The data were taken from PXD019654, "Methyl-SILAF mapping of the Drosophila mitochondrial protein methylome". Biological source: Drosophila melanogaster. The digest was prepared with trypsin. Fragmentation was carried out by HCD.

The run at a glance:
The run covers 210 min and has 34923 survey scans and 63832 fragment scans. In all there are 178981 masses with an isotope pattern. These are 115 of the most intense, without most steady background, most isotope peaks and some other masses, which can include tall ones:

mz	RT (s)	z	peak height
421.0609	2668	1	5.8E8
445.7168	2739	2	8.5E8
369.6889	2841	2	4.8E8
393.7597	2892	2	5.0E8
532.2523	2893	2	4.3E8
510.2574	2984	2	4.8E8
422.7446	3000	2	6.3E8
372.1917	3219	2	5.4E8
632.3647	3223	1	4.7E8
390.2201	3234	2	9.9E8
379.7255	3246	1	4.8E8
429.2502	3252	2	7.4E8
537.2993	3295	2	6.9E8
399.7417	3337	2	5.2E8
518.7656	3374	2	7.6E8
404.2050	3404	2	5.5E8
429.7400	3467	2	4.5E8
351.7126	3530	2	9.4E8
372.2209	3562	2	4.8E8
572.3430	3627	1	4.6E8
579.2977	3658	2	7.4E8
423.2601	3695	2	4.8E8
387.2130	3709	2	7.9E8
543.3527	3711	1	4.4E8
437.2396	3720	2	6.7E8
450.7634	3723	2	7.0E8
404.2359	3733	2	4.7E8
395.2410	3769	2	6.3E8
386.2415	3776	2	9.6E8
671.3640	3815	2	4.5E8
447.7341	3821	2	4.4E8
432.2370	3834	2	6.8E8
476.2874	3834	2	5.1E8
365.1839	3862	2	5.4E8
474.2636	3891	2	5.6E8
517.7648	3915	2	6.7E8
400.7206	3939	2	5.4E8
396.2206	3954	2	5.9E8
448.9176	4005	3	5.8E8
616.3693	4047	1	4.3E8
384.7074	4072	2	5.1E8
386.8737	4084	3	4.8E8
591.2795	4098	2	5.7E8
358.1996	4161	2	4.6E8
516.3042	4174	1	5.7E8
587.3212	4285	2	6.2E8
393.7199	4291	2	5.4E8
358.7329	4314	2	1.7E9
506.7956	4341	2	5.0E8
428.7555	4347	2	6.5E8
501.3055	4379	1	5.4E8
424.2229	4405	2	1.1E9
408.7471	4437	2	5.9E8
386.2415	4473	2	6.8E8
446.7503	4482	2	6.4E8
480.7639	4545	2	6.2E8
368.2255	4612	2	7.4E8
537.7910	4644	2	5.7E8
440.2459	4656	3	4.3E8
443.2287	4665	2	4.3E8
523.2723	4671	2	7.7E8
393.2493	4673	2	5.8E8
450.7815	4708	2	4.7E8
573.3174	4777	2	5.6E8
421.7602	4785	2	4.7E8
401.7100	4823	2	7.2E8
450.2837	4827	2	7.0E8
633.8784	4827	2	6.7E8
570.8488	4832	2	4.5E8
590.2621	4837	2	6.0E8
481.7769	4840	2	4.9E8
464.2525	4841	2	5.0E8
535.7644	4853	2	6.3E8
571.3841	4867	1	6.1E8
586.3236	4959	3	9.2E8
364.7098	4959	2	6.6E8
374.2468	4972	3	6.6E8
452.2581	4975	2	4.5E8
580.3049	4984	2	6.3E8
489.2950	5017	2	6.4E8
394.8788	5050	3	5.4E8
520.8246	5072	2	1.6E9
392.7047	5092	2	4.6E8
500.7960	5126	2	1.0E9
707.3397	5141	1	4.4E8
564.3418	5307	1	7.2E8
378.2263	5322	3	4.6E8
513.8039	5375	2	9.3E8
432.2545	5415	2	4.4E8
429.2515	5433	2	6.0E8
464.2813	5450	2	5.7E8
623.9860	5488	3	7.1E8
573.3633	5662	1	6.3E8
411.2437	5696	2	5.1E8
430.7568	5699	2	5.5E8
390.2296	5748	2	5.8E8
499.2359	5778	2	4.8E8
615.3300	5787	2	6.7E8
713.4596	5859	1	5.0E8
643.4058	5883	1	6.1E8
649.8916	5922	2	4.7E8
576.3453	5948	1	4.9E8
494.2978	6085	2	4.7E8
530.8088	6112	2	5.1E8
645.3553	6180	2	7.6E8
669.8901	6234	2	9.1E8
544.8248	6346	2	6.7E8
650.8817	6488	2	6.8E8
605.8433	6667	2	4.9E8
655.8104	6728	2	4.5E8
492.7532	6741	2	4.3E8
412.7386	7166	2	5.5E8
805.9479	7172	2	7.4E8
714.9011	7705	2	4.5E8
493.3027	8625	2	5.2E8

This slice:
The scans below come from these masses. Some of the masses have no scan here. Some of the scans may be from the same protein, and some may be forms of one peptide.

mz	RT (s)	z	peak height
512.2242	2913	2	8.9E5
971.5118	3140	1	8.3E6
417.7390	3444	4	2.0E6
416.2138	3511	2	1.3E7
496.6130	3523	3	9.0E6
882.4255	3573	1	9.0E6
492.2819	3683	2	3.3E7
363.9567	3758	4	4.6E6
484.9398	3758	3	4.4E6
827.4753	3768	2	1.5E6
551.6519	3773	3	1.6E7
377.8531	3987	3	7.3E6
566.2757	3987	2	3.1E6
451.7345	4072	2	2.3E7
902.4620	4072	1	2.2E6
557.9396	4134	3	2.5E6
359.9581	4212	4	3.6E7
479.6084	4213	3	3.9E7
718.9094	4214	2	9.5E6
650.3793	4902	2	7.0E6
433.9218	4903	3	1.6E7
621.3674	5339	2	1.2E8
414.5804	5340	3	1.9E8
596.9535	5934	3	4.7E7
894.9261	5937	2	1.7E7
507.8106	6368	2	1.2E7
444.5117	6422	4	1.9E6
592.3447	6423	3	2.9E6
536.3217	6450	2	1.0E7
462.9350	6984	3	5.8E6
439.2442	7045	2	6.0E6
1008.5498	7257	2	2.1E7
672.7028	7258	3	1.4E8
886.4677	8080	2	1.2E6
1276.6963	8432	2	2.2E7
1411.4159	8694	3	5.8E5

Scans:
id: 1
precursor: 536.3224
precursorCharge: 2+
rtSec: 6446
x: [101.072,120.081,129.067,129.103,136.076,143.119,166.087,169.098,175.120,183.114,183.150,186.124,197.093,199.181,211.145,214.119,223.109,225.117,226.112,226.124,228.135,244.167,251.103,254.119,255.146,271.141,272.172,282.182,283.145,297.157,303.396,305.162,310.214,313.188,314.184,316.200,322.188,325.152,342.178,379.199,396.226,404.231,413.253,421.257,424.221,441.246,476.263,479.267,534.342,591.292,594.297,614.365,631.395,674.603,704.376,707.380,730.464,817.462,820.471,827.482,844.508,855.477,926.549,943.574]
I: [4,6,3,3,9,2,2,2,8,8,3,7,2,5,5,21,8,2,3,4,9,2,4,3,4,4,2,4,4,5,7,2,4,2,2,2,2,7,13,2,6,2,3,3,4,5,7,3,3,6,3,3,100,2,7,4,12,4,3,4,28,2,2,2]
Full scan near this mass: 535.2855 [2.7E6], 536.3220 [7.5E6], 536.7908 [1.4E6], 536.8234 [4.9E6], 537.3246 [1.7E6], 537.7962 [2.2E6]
Best candidate: GAVNVPIVFR
How sure: high
Protein: Pyruvate dehydrogenase E1 component subunit beta, mitochondrial (Pdhb, Q7K5K3)
Peak annotations:
631.395: y5
844.508: y7
214.119: int. VN
342.178: b4
730.464: y6
228.135: b3
175.120: y1
325.152: b4-NH3
186.124: int. VN-CO
120.081: imm. F
441.246: b5
211.145: int. PI
424.221: b5-NH3
310.214: int. VPI
101.072: a2
827.482: y7-NH3
421.257: y3
534.342: y4
614.365: y5-NH3
183.150: int. PI-CO
129.067: b2
413.253: a5
305.162: y2-NH3
322.188: y2
404.231: y3-NH3
943.574: y8
313.188: int. VNV
314.184: a4
926.549: y8-NH3
316.200: y5++

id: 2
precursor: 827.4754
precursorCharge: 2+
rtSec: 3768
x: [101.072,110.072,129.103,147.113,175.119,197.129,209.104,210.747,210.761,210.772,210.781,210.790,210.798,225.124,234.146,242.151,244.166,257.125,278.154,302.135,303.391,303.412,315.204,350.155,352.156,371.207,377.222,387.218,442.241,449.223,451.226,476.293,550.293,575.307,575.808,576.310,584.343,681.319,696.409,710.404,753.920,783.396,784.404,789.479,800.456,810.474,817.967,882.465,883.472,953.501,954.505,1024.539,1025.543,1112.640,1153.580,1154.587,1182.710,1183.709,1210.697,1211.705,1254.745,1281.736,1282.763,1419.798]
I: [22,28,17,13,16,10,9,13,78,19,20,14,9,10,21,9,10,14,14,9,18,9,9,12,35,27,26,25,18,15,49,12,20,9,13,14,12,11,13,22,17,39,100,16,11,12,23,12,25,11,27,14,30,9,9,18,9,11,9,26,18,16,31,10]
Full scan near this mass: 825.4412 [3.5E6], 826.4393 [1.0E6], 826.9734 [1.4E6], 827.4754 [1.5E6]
Best candidate: VMRPGKDITLVAHSK via the M+2 peak
How sure: fairly high
Protein: Pyruvate dehydrogenase E1 component subunit beta, mitochondrial (Pdhb, Q7K5K3)
Peak annotations:
110.072: imm. H
371.207: y3
1211.705: b11 iso1
387.218: b3
817.967: precursor-NH3++
234.146: y2
442.241: y4
129.103: y1-H2O
1281.736: b12
147.113: y1
1183.709: a11 iso1
1210.697: b11
1182.710: a11

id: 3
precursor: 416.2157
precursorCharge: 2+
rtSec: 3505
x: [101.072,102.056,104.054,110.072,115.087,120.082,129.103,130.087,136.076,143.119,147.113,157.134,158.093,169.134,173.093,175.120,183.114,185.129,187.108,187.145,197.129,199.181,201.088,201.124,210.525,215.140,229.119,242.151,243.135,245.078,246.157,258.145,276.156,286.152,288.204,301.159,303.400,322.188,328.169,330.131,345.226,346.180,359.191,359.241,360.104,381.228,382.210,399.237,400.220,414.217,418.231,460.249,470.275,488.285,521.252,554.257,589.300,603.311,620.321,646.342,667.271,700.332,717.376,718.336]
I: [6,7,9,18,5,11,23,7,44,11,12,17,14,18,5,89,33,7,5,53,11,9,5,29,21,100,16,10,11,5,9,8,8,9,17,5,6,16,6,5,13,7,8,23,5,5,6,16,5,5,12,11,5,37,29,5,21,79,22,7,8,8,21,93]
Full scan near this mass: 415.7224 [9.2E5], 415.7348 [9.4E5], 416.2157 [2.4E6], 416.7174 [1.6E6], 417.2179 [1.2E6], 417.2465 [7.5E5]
Best candidate: LDDELAR
How sure: fairly high
Also possible: IDEEVAR - very low
More than one peptide fits the precursor and some of the fragments.
Protein: Pyruvate dehydrogenase E1 component subunit beta, mitochondrial (Pdhb, Q7K5K3)
Peak annotations (top candidate):
718.336: y6
175.120: y1
603.311: y5
488.285: y4
201.124: a2
359.241: y3
229.119: b2
158.093: y1-NH3
246.157: y2
700.332: y6-H2O
102.056: imm. E
360.104: int. DDE
470.275: y4-H2O

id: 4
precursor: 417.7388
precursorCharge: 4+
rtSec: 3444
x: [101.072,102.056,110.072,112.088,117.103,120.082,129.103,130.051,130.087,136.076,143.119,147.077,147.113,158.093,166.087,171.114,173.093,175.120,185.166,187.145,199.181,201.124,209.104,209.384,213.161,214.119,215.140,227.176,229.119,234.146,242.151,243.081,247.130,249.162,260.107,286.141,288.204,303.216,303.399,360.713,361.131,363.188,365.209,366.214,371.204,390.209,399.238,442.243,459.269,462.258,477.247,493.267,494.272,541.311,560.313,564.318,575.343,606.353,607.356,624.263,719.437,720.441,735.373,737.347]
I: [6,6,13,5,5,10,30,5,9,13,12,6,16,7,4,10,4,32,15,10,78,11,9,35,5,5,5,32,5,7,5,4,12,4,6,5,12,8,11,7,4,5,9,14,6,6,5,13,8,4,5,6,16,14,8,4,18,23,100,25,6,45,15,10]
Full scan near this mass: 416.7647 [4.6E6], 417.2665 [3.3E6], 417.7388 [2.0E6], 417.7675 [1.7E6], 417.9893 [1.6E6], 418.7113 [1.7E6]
Best candidate: VM[Oxidation]RPGKDITLVAHSK
How sure: fairly high
Protein: Pyruvate dehydrogenase E1 component subunit beta, mitochondrial (Pdhb, Q7K5K3)
Peak annotations:
129.103: y1-H2O
147.113: y1
541.311: y5
442.243: y4
110.072: imm. H
130.087: y1-NH3
234.146: y2
371.204: y3
112.088: imm. R-NH3
564.318: b10++

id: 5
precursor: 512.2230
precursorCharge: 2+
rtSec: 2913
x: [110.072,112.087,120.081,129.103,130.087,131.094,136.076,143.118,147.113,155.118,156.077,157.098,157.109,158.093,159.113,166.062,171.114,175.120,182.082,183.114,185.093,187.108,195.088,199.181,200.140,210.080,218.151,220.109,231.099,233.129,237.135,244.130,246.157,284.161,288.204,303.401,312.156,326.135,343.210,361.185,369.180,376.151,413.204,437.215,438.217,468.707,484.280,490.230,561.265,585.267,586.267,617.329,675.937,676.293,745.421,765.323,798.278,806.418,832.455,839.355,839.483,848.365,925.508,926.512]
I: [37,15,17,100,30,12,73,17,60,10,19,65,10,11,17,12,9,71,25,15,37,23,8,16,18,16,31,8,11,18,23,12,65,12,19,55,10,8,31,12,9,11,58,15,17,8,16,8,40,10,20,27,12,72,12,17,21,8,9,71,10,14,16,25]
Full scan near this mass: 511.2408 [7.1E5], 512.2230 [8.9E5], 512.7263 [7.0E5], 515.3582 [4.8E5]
Best candidate: SPYDAEDAR
How sure: high
Protein: Pyruvate dehydrogenase E1 component subunit beta, mitochondrial (Pdhb, Q7K5K3)
Peak annotations:
136.076: imm. Y
676.293: y6
839.355: y7
175.120: y1
246.157: y2
157.098: a2
561.265: y5
185.093: b2
112.087: imm. R-NH3
361.185: y3
158.093: y1-NH3
376.151: int. PYD
157.109: y1-H2O
468.707: y8++
490.230: y4

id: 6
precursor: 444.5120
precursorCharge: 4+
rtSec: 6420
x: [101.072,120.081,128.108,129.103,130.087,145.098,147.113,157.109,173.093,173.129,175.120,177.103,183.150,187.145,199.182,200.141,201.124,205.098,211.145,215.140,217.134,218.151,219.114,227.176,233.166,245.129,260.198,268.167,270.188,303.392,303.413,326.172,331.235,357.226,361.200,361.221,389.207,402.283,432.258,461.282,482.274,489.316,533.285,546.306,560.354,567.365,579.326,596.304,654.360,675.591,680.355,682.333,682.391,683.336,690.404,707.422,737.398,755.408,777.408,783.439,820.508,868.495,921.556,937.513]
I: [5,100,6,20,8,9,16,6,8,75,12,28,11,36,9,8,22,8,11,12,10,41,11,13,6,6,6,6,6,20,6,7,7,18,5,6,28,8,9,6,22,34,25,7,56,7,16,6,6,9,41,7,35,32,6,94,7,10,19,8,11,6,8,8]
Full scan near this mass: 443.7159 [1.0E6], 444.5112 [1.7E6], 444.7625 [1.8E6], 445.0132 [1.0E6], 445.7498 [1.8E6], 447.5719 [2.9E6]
Best candidate: SIRPLDTATIFASVRK
How sure: high
Protein: Pyruvate dehydrogenase E1 component subunit beta, mitochondrial (Pdhb, Q7K5K3)
Peak annotations:
120.081: imm. F
707.422: y6
173.129: a2
560.354: y5
187.145: int. TI-CO
682.391: b6
489.316: y4
482.274: int. RPLD
201.124: b2
129.103: y1-H2O
357.226: b3
147.113: y1
215.140: int. TI
820.508: y7
219.114: int. FA
183.150: int. PL-CO
211.145: int. PL
145.098: int. TA-CO
130.087: y1-NH3
783.439: b7
402.283: y3
173.093: int. TA
921.556: y8
937.513: b9-H2O
326.172: int. PLD
567.365: b5
461.282: y8++

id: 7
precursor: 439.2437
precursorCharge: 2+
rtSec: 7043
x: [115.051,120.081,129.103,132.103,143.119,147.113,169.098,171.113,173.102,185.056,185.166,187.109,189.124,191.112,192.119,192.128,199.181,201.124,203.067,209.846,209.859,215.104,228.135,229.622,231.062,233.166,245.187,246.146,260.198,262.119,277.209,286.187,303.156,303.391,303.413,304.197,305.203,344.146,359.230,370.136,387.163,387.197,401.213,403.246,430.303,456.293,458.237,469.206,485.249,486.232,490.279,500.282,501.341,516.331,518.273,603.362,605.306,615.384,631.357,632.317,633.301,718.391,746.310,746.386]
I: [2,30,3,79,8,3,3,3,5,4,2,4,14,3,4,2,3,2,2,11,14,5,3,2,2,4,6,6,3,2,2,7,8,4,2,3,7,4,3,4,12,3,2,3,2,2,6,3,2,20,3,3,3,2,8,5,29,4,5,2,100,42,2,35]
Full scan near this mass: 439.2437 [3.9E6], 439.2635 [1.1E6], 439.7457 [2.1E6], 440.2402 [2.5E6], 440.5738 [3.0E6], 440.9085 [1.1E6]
Best candidate: DDRVFIL
How sure: fairly high
Protein: Pyruvate dehydrogenase E1 component subunit beta, mitochondrial (Pdhb, Q7K5K3)
Peak annotations:
633.301: b5
132.103: y1
718.391: a6
746.386: b6
120.081: imm. F
605.306: a5
486.232: b4
387.163: b3
518.273: int. DRVF
245.187: y2
458.237: a4
370.136: b3-NH3
403.246: int. RVF
469.206: b4-NH3
231.062: b2
516.331: int. RVFI
203.067: a2

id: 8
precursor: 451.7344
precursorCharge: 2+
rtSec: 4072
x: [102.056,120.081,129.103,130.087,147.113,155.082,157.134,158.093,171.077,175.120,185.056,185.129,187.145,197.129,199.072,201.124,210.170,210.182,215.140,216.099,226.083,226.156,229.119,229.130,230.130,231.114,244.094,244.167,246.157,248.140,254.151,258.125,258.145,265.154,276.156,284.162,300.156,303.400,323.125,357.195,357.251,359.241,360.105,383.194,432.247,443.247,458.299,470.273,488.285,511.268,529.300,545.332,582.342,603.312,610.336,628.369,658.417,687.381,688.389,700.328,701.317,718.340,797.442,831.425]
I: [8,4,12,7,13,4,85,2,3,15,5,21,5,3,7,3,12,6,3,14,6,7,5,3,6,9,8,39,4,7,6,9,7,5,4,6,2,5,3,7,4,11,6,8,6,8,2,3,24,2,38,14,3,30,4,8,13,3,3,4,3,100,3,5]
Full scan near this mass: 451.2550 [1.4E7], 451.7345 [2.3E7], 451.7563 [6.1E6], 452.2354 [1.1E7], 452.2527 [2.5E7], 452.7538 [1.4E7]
Compared with scan 3, this peptide measures about 71.04 Da heavier. Recurring here: scan 3's y1, y2, y3, y4, y5 and y6. Moved by the same mass: that scan's b2 to 300.156 (b3 here).
Best candidate: ALDDELAR
How sure: high
Protein: Pyruvate dehydrogenase E1 component subunit beta, mitochondrial (Pdhb, Q7K5K3)
Peak annotations:
718.340: y6
157.134: a2
603.312: y5
488.285: y4
185.129: b2
175.120: y1
359.241: y3
102.056: imm. E
360.105: int. DDE
831.425: y7
229.119: int. LD
246.157: y2
700.328: y6-H2O
701.317: y6-NH3
229.130: y2-NH3
201.124: int. LD-CO
470.273: y4-H2O
300.156: b3
158.093: y1-NH3

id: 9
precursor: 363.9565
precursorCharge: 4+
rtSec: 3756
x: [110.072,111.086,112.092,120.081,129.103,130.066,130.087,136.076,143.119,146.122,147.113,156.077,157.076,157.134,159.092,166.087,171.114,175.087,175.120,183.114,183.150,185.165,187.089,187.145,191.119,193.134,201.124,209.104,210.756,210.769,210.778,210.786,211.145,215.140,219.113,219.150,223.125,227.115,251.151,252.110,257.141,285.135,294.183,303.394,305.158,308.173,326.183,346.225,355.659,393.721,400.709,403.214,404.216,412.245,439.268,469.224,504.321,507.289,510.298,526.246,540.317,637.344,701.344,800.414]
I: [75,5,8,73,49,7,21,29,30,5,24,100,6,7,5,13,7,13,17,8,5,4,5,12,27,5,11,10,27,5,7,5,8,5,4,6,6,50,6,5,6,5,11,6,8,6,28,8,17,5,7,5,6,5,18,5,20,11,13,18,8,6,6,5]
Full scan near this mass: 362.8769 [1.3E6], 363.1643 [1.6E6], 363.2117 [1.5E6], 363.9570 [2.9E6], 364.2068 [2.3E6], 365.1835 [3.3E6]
Compared with scan 4, the neutral mass is about 215.13 Da lighter. Shifted by that mass: scan 4's y3 to 156.077 (y1 here), y4 to 227.115 (y2 here), y5 to 326.183 (y3 here).
Best candidate: VM[Oxidation]RPGKDITLVAH
How sure: high
Protein: Pyruvate dehydrogenase E1 component subunit beta, mitochondrial (Pdhb, Q7K5K3)
Peak annotations:
156.077: y1
110.072: imm. H
227.115: y2
326.183: y3
439.268: y4
209.104: y2-H2O
183.114: b2-CH4SO
540.317: y5
400.709: b7++
308.173: y3-H2O
403.214: b3
800.414: b7

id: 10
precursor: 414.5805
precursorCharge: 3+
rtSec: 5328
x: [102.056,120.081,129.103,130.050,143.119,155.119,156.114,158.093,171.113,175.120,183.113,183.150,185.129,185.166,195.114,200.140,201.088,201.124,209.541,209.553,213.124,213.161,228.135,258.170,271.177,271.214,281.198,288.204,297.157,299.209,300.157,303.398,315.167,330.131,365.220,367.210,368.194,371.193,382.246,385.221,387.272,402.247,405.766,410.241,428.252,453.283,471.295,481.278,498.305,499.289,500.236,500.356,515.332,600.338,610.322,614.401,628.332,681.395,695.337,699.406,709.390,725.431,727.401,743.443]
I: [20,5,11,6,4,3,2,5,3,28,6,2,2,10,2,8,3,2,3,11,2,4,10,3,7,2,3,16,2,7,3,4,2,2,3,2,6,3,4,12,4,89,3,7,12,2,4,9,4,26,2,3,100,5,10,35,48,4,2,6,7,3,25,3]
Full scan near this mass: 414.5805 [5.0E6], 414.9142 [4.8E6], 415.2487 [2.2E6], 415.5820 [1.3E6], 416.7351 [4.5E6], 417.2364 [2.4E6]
Best candidate: KGIEAEVINLR
How sure: high
Protein: Pyruvate dehydrogenase E1 component subunit beta, mitochondrial (Pdhb, Q7K5K3)
Peak annotations:
515.332: y4
402.247: y3
628.332: b6
614.401: y5
175.120: y1
499.289: b5
727.401: b7
102.056: imm. E
288.204: y2
385.221: y3-NH3
428.252: b4
610.322: b6-H2O
185.166: int. VI-CO
228.135: int. IN
481.278: b5-H2O
200.140: int. IN-CO
709.390: b7-H2O
299.209: b3
271.177: y2-NH3
410.241: b4-H2O
699.406: a7
600.338: a6
158.093: y1-NH3
471.295: a5
498.305: y4-NH3
213.161: int. VI
143.119: int. GI-CO
725.431: y6-H2O
300.157: int. GIE
743.443: y6
258.170: y4++
371.193: int. GIEA
281.198: b3-H2O
171.113: int. GI
201.088: int. EA
330.131: int. EAE
271.214: a3

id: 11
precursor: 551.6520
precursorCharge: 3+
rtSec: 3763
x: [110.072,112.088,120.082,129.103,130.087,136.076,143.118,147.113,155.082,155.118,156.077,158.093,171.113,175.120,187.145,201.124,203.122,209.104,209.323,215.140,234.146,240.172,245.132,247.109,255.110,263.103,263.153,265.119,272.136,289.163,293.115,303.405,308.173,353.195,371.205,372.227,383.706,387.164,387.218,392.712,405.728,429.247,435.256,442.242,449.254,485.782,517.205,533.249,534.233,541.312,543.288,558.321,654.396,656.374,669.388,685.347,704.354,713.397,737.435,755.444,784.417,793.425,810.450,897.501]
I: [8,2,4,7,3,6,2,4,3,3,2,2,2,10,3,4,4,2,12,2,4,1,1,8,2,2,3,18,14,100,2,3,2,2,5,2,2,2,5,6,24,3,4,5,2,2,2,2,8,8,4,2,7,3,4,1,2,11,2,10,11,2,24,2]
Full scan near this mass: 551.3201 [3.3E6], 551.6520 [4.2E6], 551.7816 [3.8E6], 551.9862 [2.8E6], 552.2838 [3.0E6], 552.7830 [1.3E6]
Best candidate: VMRPGKDITLVAHSK via the M+1 peak
How sure: high
Protein: Pyruvate dehydrogenase E1 component subunit beta, mitochondrial (Pdhb, Q7K5K3)
Peak annotations:
784.417: b7
755.444: y7
541.312: y5
110.072: imm. H
654.396: y6
129.103: y1-H2O
392.712: b7++
387.218: b3
442.242: y4
371.205: y3
234.146: y2
669.388: b6
147.113: y1
203.122: a2
130.087: y1-NH3
353.195: y3-H2O
112.088: imm. R-NH3
308.173: int. VAH
449.254: b8++
737.435: y7-H2O
383.706: b7-H2O++
897.501: b8

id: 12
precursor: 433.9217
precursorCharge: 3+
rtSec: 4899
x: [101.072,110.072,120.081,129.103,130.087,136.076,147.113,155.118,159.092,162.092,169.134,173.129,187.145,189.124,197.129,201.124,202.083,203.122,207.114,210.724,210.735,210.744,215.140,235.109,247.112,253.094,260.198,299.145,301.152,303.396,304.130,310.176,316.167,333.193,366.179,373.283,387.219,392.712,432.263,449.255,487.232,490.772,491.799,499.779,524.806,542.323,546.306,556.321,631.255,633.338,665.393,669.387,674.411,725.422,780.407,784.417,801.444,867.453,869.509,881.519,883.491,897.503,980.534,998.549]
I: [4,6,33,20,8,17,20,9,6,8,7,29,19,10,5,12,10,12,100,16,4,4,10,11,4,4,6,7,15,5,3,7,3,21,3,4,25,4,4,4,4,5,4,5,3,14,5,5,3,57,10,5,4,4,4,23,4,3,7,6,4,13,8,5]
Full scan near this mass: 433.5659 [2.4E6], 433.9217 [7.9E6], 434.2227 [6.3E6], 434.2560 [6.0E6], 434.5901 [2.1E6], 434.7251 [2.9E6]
Best candidate: VMRPGKDITLVA
How sure: high
Protein: Pyruvate dehydrogenase E1 component subunit beta, mitochondrial (Pdhb, Q7K5K3)
Peak annotations:
387.219: b3
784.417: b7
897.503: b8
203.122: a2
189.124: y2
980.534: b9-H2O
869.509: a8
556.321: b10++
669.387: b6
490.772: b9-H2O++
998.549: b9
499.779: b9++
449.255: b8++
392.712: b7++

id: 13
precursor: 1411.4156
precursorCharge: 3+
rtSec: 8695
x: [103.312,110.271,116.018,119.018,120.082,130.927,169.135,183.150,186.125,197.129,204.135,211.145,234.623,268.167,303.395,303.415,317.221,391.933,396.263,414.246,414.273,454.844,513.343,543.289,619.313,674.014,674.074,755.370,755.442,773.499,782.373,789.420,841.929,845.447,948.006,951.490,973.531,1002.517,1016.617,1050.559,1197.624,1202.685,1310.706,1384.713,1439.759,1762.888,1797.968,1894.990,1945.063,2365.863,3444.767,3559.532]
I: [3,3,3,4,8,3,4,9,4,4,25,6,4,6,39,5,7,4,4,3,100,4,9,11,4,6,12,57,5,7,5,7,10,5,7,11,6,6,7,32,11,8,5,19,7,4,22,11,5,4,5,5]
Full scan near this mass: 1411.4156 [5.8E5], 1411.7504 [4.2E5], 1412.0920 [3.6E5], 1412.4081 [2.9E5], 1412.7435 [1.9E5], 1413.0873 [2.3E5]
Best candidate: SAIRDPDPVVFLENELVYGTAFPVADNVADKDFLVPIGK via the M+1 peak
How sure: fairly high
Protein: Pyruvate dehydrogenase E1 component subunit beta, mitochondrial (Pdhb, Q7K5K3)
Peak annotations:
414.273: y4
755.370: b7
1050.559: b10
204.135: y2
1797.968: y17
543.289: b5
951.490: b9
1197.624: b11
1894.990: b17
841.929: b15++
513.343: y5
183.150: int. PI-CO
120.082: imm. F
1202.685: y11
773.499: y7
948.006: b17++
1016.617: y9
1439.759: b13
317.221: y3
268.167: int. PVA
211.145: int. PI
1945.063: y18
1310.706: b12
197.129: int. PV
169.135: int. PV-CO
186.125: y2-H2O
396.263: y4-H2O

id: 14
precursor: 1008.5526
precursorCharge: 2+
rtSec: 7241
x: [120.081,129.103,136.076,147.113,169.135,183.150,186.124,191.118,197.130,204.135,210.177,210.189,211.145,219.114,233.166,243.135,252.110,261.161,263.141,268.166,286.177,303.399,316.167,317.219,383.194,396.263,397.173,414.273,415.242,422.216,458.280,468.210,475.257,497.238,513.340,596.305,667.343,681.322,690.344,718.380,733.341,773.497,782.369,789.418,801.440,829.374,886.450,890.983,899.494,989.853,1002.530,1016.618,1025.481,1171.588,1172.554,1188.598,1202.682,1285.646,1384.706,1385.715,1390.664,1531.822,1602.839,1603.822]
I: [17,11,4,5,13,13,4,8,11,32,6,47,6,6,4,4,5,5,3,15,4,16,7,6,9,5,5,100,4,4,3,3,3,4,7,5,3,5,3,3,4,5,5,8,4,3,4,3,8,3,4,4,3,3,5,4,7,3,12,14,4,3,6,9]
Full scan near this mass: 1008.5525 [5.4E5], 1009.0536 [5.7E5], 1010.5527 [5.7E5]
Best candidate: AFPVADNVADKDFLVPIGK
How sure: high
Protein: Pyruvate dehydrogenase E1 component subunit beta, mitochondrial (Pdhb, Q7K5K3)
Peak annotations:
414.273: y4
204.135: y2
120.081: imm. F
268.166: int. PVA
183.150: int. PI-CO
169.135: int. PV-CO
129.103: y1-H2O
197.130: int. PV
383.194: int. PVAD
899.494: y17++
191.118: a2
316.167: b3
513.340: y5
1202.682: y11
211.145: int. PI
317.219: y3
219.114: b2
773.497: y7
596.305: int. PVADNV
261.161: int. FL
396.263: y4-H2O
147.113: y1
186.124: y2-H2O
233.166: int. FL-CO
1016.618: y9
1390.664: b13
801.440: y15++
497.238: int. PVADN
890.983: y17-NH3++
475.257: int. DFLV

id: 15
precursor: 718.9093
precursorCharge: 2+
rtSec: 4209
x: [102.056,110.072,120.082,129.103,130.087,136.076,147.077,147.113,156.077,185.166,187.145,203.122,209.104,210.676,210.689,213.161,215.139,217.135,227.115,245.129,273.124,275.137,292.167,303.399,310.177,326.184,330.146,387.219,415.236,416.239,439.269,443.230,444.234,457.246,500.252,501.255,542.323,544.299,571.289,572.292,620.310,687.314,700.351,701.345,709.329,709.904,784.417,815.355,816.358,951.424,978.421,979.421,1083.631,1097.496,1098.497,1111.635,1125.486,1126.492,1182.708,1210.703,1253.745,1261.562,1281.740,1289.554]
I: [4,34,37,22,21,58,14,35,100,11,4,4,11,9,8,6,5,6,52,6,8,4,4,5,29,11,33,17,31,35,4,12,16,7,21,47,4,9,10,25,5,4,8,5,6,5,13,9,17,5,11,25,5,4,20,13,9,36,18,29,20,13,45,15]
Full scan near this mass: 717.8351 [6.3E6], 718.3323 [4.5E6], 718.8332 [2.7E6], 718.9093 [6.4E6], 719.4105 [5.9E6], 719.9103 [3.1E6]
Against scan 9, the neutral mass is about 15.99 Da lighter. Recurring here: that scan's y1, y2, y3 and y4. Shifted by that mass: scan 9's b3 to 387.219, b7 to 784.417.
Best candidate: VMRPGKDITLVAH
How sure: high
Protein: Pyruvate dehydrogenase E1 component subunit beta, mitochondrial (Pdhb, Q7K5K3)
Peak annotations:
156.077: y1
227.115: y2
1281.740: b12
110.072: imm. H
1210.703: b11
1253.745: a12
1182.708: a11
387.219: b3
784.417: b7
1111.635: b10
209.104: y2-H2O
326.184: y3
709.904: precursor-H2O++
203.122: a2
439.269: y4

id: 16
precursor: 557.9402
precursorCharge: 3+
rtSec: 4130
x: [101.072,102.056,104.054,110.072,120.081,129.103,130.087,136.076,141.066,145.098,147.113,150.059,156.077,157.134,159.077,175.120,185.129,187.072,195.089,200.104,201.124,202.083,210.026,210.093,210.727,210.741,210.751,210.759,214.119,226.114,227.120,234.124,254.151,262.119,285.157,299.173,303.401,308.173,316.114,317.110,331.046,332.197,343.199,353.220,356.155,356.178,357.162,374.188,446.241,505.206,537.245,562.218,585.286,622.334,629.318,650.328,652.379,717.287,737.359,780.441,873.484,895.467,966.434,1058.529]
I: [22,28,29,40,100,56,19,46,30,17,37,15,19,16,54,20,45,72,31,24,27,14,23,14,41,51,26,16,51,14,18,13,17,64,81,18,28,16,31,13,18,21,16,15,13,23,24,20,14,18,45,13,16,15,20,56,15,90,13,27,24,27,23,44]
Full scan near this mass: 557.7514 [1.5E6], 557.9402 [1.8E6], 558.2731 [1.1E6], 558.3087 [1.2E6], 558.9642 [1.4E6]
Best candidate: GEEVAQYDGAYKVSR
How sure: high
Protein: Pyruvate dehydrogenase E1 component subunit beta, mitochondrial (Pdhb, Q7K5K3)
Peak annotations:
187.072: b2
159.077: a2
136.076: imm. Y
1058.529: y9
316.114: b3
102.056: imm. E
780.441: y7
895.467: y8
101.072: imm. Q
175.120: y1
629.318: y11++
585.286: y10-NH3++
652.379: y5

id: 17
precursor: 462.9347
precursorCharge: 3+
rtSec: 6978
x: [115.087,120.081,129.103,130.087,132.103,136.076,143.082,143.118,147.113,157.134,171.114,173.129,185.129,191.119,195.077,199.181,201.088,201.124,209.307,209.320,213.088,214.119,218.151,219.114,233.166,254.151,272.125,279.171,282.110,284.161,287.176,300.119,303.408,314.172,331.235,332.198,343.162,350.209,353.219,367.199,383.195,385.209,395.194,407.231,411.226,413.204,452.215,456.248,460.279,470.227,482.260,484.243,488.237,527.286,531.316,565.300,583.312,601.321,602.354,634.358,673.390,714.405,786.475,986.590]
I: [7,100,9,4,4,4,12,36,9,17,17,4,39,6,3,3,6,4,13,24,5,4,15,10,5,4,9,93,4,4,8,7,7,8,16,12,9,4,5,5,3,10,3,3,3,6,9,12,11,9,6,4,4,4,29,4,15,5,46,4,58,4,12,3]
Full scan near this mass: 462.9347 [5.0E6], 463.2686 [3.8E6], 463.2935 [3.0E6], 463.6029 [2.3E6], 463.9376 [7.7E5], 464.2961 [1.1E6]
Best candidate: AVETSLLAAAELAK
How sure: high
Protein: Pyruvate dehydrogenase E1 component subunit beta, mitochondrial (Pdhb, Q7K5K3)
Peak annotations:
673.390: y7
602.354: y6
143.118: a2
531.316: y5
171.114: b2
331.235: y3
218.151: y2
583.312: b6-H2O
786.475: y8
460.279: y4
385.209: int. AAEL
272.125: int. AAE
147.113: y1
470.227: b5-H2O
129.103: y1-H2O
343.162: int. AAAE
314.172: int. AEL
601.321: b6
488.237: b5
714.405: b7
201.124: y2-NH3
214.119: int. AAA
130.087: y1-NH3
986.590: y10
383.195: b4-H2O

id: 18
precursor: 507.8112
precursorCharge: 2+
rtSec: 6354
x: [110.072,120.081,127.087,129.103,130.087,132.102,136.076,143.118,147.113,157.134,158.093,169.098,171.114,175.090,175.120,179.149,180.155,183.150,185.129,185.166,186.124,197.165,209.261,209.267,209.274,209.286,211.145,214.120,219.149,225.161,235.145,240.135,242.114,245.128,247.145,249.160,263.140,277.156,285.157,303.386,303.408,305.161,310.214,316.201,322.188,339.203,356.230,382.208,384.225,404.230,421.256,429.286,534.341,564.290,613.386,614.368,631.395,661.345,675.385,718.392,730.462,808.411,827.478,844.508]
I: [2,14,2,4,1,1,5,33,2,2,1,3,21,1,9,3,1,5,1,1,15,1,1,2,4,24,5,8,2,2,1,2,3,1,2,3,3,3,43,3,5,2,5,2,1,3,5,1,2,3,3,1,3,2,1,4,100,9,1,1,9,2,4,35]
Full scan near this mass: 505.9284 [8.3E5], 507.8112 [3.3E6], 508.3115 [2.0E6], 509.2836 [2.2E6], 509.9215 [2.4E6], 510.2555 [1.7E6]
Relative to scan 1, this peptide measures about 57.02 Da lighter. Shared peaks include scan 1's y1, y2, y3, y4, y5, y5++, y6 and y7. Shifted by that mass: scan 1's b3 to 171.114 (b2 here), b4 to 285.157 (b3 here), b5 to 384.225 (b4 here).
Best candidate: AVNVPIVFR
How sure: high
Protein: Pyruvate dehydrogenase E1 component subunit beta, mitochondrial (Pdhb, Q7K5K3)
Peak annotations:
631.395: y5
285.157: b3
844.508: y7
143.118: a2
171.114: b2
186.124: int. VN-CO
120.081: imm. F
175.120: y1
730.462: y6
214.120: int. VN
211.145: int. PI
356.230: a4
310.214: int. VPI
183.150: int. PI-CO
614.368: y5-NH3
827.478: y7-NH3
421.256: y3
534.341: y4
404.230: y3-NH3
384.225: b4
316.201: y5++
219.149: int. VF-CO
305.161: y2-NH3
247.145: int. VF
322.188: y2
158.093: y1-NH3

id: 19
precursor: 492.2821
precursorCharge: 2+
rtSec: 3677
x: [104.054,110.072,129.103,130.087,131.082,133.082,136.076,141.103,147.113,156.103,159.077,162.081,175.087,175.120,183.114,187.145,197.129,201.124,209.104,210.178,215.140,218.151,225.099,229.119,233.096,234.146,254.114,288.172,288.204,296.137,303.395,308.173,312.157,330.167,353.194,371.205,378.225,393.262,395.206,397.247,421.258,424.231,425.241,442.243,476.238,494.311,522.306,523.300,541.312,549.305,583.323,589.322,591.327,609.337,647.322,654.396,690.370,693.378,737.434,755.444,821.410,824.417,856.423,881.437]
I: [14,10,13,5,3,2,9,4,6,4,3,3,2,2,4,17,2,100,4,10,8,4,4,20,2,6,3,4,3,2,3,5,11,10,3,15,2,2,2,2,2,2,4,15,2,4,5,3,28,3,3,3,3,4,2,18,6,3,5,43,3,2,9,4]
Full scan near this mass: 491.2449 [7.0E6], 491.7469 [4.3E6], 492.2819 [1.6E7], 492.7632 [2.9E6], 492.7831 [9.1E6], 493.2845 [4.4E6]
Compared with scan 4, this peptide measures about 684.38 Da lighter. Shared peaks include scan 4's y1, y2, y3, y4 and y5.
Best candidate: DITLVAHSK
How sure: high
Protein: Pyruvate dehydrogenase E1 component subunit beta, mitochondrial (Pdhb, Q7K5K3)
Peak annotations:
201.124: a2
755.444: y7
541.312: y5
229.119: b2
654.396: y6
187.145: int. IT-CO
442.243: y4
371.205: y3
129.103: y1-H2O
312.157: b3-H2O
110.072: imm. H
330.167: b3
215.140: int. IT
147.113: y1
234.146: y2
737.434: y7-H2O
308.173: int. VAH
130.087: y1-NH3
425.241: b4-H2O
209.104: int. AH
225.099: int. HS
523.300: y5-H2O
353.194: y3-H2O
378.225: y7++
424.231: y4-H2O
296.137: int. AHS
421.258: int. LVAH
395.206: int. VAHS
197.129: int. IT-H2O

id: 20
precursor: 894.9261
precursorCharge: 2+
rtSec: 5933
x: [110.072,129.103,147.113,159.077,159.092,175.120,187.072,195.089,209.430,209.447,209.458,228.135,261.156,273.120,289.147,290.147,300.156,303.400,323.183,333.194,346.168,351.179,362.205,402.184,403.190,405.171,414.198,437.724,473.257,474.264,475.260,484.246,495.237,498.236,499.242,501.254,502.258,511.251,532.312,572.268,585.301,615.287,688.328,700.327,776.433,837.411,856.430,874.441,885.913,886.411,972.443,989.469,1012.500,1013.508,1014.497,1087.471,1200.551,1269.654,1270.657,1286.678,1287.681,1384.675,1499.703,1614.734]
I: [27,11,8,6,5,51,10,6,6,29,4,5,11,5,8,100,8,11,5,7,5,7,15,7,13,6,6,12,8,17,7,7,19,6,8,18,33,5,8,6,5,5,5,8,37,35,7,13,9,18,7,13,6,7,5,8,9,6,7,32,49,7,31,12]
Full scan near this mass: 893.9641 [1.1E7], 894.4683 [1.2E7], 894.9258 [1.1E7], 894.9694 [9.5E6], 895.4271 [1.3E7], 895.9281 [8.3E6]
Best candidate: DALNSALDDELARDDR
How sure: high
Protein: Pyruvate dehydrogenase E1 component subunit beta, mitochondrial (Pdhb, Q7K5K3)
Peak annotations:
290.147: y2
175.120: y1
837.411: y15++
1499.703: b14
495.237: y8++
886.411: precursor-NH3++
989.469: y8
874.441: y7
1614.734: b15
187.072: b2
885.913: precursor-H2O++
1200.551: y10-NH3
1087.471: y9-NH3
300.156: b3
1384.675: b13
972.443: y8-NH3
856.430: y7-H2O
405.171: y3
414.198: b4
572.268: b6
159.077: a2
615.287: y5-NH3
228.135: int. LN
273.120: y2-NH3
688.328: y12++

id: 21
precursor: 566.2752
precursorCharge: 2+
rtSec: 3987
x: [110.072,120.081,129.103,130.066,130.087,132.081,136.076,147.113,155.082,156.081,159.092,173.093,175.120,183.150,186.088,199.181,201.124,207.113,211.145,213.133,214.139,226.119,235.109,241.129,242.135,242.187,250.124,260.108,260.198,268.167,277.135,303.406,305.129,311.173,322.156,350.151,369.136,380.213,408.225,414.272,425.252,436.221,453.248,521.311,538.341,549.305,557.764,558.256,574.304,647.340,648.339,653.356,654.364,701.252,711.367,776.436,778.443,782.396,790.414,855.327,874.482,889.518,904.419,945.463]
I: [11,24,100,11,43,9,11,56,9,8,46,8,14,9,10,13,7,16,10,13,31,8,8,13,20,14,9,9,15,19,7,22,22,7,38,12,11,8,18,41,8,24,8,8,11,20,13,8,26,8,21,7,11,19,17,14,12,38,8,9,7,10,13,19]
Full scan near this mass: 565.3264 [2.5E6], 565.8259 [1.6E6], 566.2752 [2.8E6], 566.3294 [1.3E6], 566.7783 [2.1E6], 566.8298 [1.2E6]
Best candidate: WYAHC[Carbamidomethyl]PGLK
How sure: high
Protein: Pyruvate dehydrogenase E1 component subunit beta, mitochondrial (Pdhb, Q7K5K3)
Peak annotations:
129.103: y1-H2O
147.113: y1
159.092: imm. W
130.087: y1-NH3
414.272: y4
322.156: a2
782.396: y7
574.304: y5
268.167: int. PGL
945.463: y8
711.367: y6
260.198: y2
242.187: y2-H2O
557.764: precursor-NH3++
350.151: b2
136.076: imm. Y
369.136: int. AHC[Carbamidomethyl]
110.072: imm. H

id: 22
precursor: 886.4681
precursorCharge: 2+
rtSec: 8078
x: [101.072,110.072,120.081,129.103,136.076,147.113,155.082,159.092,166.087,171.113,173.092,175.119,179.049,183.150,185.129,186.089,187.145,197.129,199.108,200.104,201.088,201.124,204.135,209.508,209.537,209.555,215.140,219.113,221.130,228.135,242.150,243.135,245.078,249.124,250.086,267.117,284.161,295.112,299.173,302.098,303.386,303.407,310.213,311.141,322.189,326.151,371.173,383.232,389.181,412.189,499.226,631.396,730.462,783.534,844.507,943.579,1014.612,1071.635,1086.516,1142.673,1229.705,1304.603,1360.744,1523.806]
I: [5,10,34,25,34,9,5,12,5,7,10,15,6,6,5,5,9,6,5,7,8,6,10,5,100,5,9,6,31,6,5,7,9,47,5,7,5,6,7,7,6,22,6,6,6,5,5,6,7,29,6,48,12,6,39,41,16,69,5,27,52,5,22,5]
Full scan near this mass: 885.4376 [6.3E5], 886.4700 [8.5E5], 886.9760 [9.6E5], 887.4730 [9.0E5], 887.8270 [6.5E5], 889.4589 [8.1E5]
Compared with scan 1, the neutral mass is about 700.29 Da heavier. Recurring here: that scan's y1, y2, y5, y6, y7 and y8.
Best candidate: TFYMSAGAVNVPIVFR
How sure: high
Protein: Pyruvate dehydrogenase E1 component subunit beta, mitochondrial (Pdhb, Q7K5K3)
Peak annotations:
1071.635: y10
1229.705: y12
631.396: y5
249.124: b2
943.579: y8
844.507: y7
120.081: imm. F
136.076: imm. Y
221.130: a2
412.189: b3
1142.673: y11
1360.744: y13
1014.612: y9
175.119: y1
730.462: y6
299.173: int. AGAV
200.104: int. AGA
267.117: int. YM-CO
171.113: int. AV
322.189: y2
311.141: int. FY
197.129: int. VP
228.135: int. GAV
310.213: int. VPI
295.112: int. YM
1523.806: y14

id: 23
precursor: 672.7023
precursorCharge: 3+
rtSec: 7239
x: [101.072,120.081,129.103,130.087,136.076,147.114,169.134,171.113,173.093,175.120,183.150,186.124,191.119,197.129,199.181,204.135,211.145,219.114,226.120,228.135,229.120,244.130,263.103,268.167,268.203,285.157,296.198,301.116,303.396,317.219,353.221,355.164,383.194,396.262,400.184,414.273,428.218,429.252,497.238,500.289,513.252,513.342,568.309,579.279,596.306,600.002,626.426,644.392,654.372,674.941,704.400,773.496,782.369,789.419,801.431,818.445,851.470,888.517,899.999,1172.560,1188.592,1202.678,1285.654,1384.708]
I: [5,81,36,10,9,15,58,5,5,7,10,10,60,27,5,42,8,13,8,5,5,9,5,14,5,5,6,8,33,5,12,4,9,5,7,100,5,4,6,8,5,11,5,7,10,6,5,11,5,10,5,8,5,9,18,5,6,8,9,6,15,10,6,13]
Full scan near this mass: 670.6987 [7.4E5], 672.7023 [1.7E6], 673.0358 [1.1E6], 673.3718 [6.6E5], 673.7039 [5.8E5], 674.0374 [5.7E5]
Same neutral mass as scan 14, in a different charge state and at about the same time. Shared peaks include that scan's y1, y2, y3, y4, y5, y7, y11 and y15++.
Best candidate: AFPVADNVADKDFLVPIGK
How sure: high
Protein: Pyruvate dehydrogenase E1 component subunit beta, mitochondrial (Pdhb, Q7K5K3)
Peak annotations:
414.273: y4
120.081: imm. F
191.119: a2
169.134: int. PV-CO
204.135: y2
129.103: y1-H2O
197.129: int. PV
801.431: y15++
147.114: y1
268.167: int. PVA
219.114: b2
513.342: y5
596.306: int. PVADNV
183.150: int. PI-CO
130.087: y1-NH3
1202.678: y11
186.124: y2-H2O
244.130: int. DK
383.194: int. PVAD
773.496: y7
888.517: y8
301.116: int. ADN
211.145: int. PI
400.184: int. VADN
497.238: int. PVADN
600.002: y17+++
317.219: y3
263.103: int. DF
626.426: y6
285.157: int. NVA
396.262: y4-H2O
171.113: int. VA

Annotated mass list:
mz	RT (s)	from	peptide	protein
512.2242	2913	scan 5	SPYDAEDAR	Pdhb
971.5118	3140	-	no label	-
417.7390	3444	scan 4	VM[Oxidation]RPGKDITLVAHSK	Pdhb
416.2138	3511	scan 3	LDDELAR	Pdhb
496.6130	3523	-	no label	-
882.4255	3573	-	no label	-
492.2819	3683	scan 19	DITLVAHSK	Pdhb
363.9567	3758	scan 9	VM[Oxidation]RPGKDITLVAH	Pdhb
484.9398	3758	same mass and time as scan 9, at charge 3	VM[Oxidation]RPGKDITLVAH	Pdhb
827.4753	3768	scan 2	VMRPGKDITLVAHSK via the M+2 peak	Pdhb
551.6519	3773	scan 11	VMRPGKDITLVAHSK via the M+1 peak	Pdhb
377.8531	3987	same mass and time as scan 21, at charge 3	WYAHC[Carbamidomethyl]PGLK	Pdhb
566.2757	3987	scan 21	WYAHC[Carbamidomethyl]PGLK	Pdhb
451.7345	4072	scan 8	ALDDELAR	Pdhb
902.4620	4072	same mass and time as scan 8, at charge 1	ALDDELAR	Pdhb
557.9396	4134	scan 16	GEEVAQYDGAYKVSR	Pdhb
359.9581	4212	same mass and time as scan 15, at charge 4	VMRPGKDITLVAH	Pdhb
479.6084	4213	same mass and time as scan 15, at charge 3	VMRPGKDITLVAH	Pdhb
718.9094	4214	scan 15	VMRPGKDITLVAH	Pdhb
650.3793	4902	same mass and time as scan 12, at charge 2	VMRPGKDITLVA	Pdhb
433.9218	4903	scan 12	VMRPGKDITLVA	Pdhb
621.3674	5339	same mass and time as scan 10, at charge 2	KGIEAEVINLR	Pdhb
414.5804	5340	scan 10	KGIEAEVINLR	Pdhb
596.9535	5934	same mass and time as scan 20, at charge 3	DALNSALDDELARDDR	Pdhb
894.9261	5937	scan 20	DALNSALDDELARDDR	Pdhb
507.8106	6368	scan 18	AVNVPIVFR	Pdhb
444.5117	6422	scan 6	SIRPLDTATIFASVRK	Pdhb
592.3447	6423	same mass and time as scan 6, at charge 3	SIRPLDTATIFASVRK	Pdhb
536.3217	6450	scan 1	GAVNVPIVFR	Pdhb
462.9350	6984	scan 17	AVETSLLAAAELAK	Pdhb
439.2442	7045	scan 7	DDRVFIL	Pdhb
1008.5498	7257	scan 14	AFPVADNVADKDFLVPIGK	Pdhb
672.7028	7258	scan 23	AFPVADNVADKDFLVPIGK	Pdhb
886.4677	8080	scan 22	TFYMSAGAVNVPIVFR	Pdhb
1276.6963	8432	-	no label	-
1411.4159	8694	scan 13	SAIRDPDPVVFLENELVYGTAFPVADNVADKDFLVPIGK via the M+1 peak	Pdhb

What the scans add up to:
- Scans 1, 2, 3, 4, 5, 6, 7, 8, 9, 10, 11, 12, 13, 14, 15, 16, 17, 18, 19, 20, 21, 22 and 23: 19 peptides of Pyruvate dehydrogenase E1 component subunit beta, mitochondrial (Pdhb, Q7K5K3). These scans cover residues 33-67, 126-141, 161-169, 172-180, 185-223 and 226-281 of its 365 residues.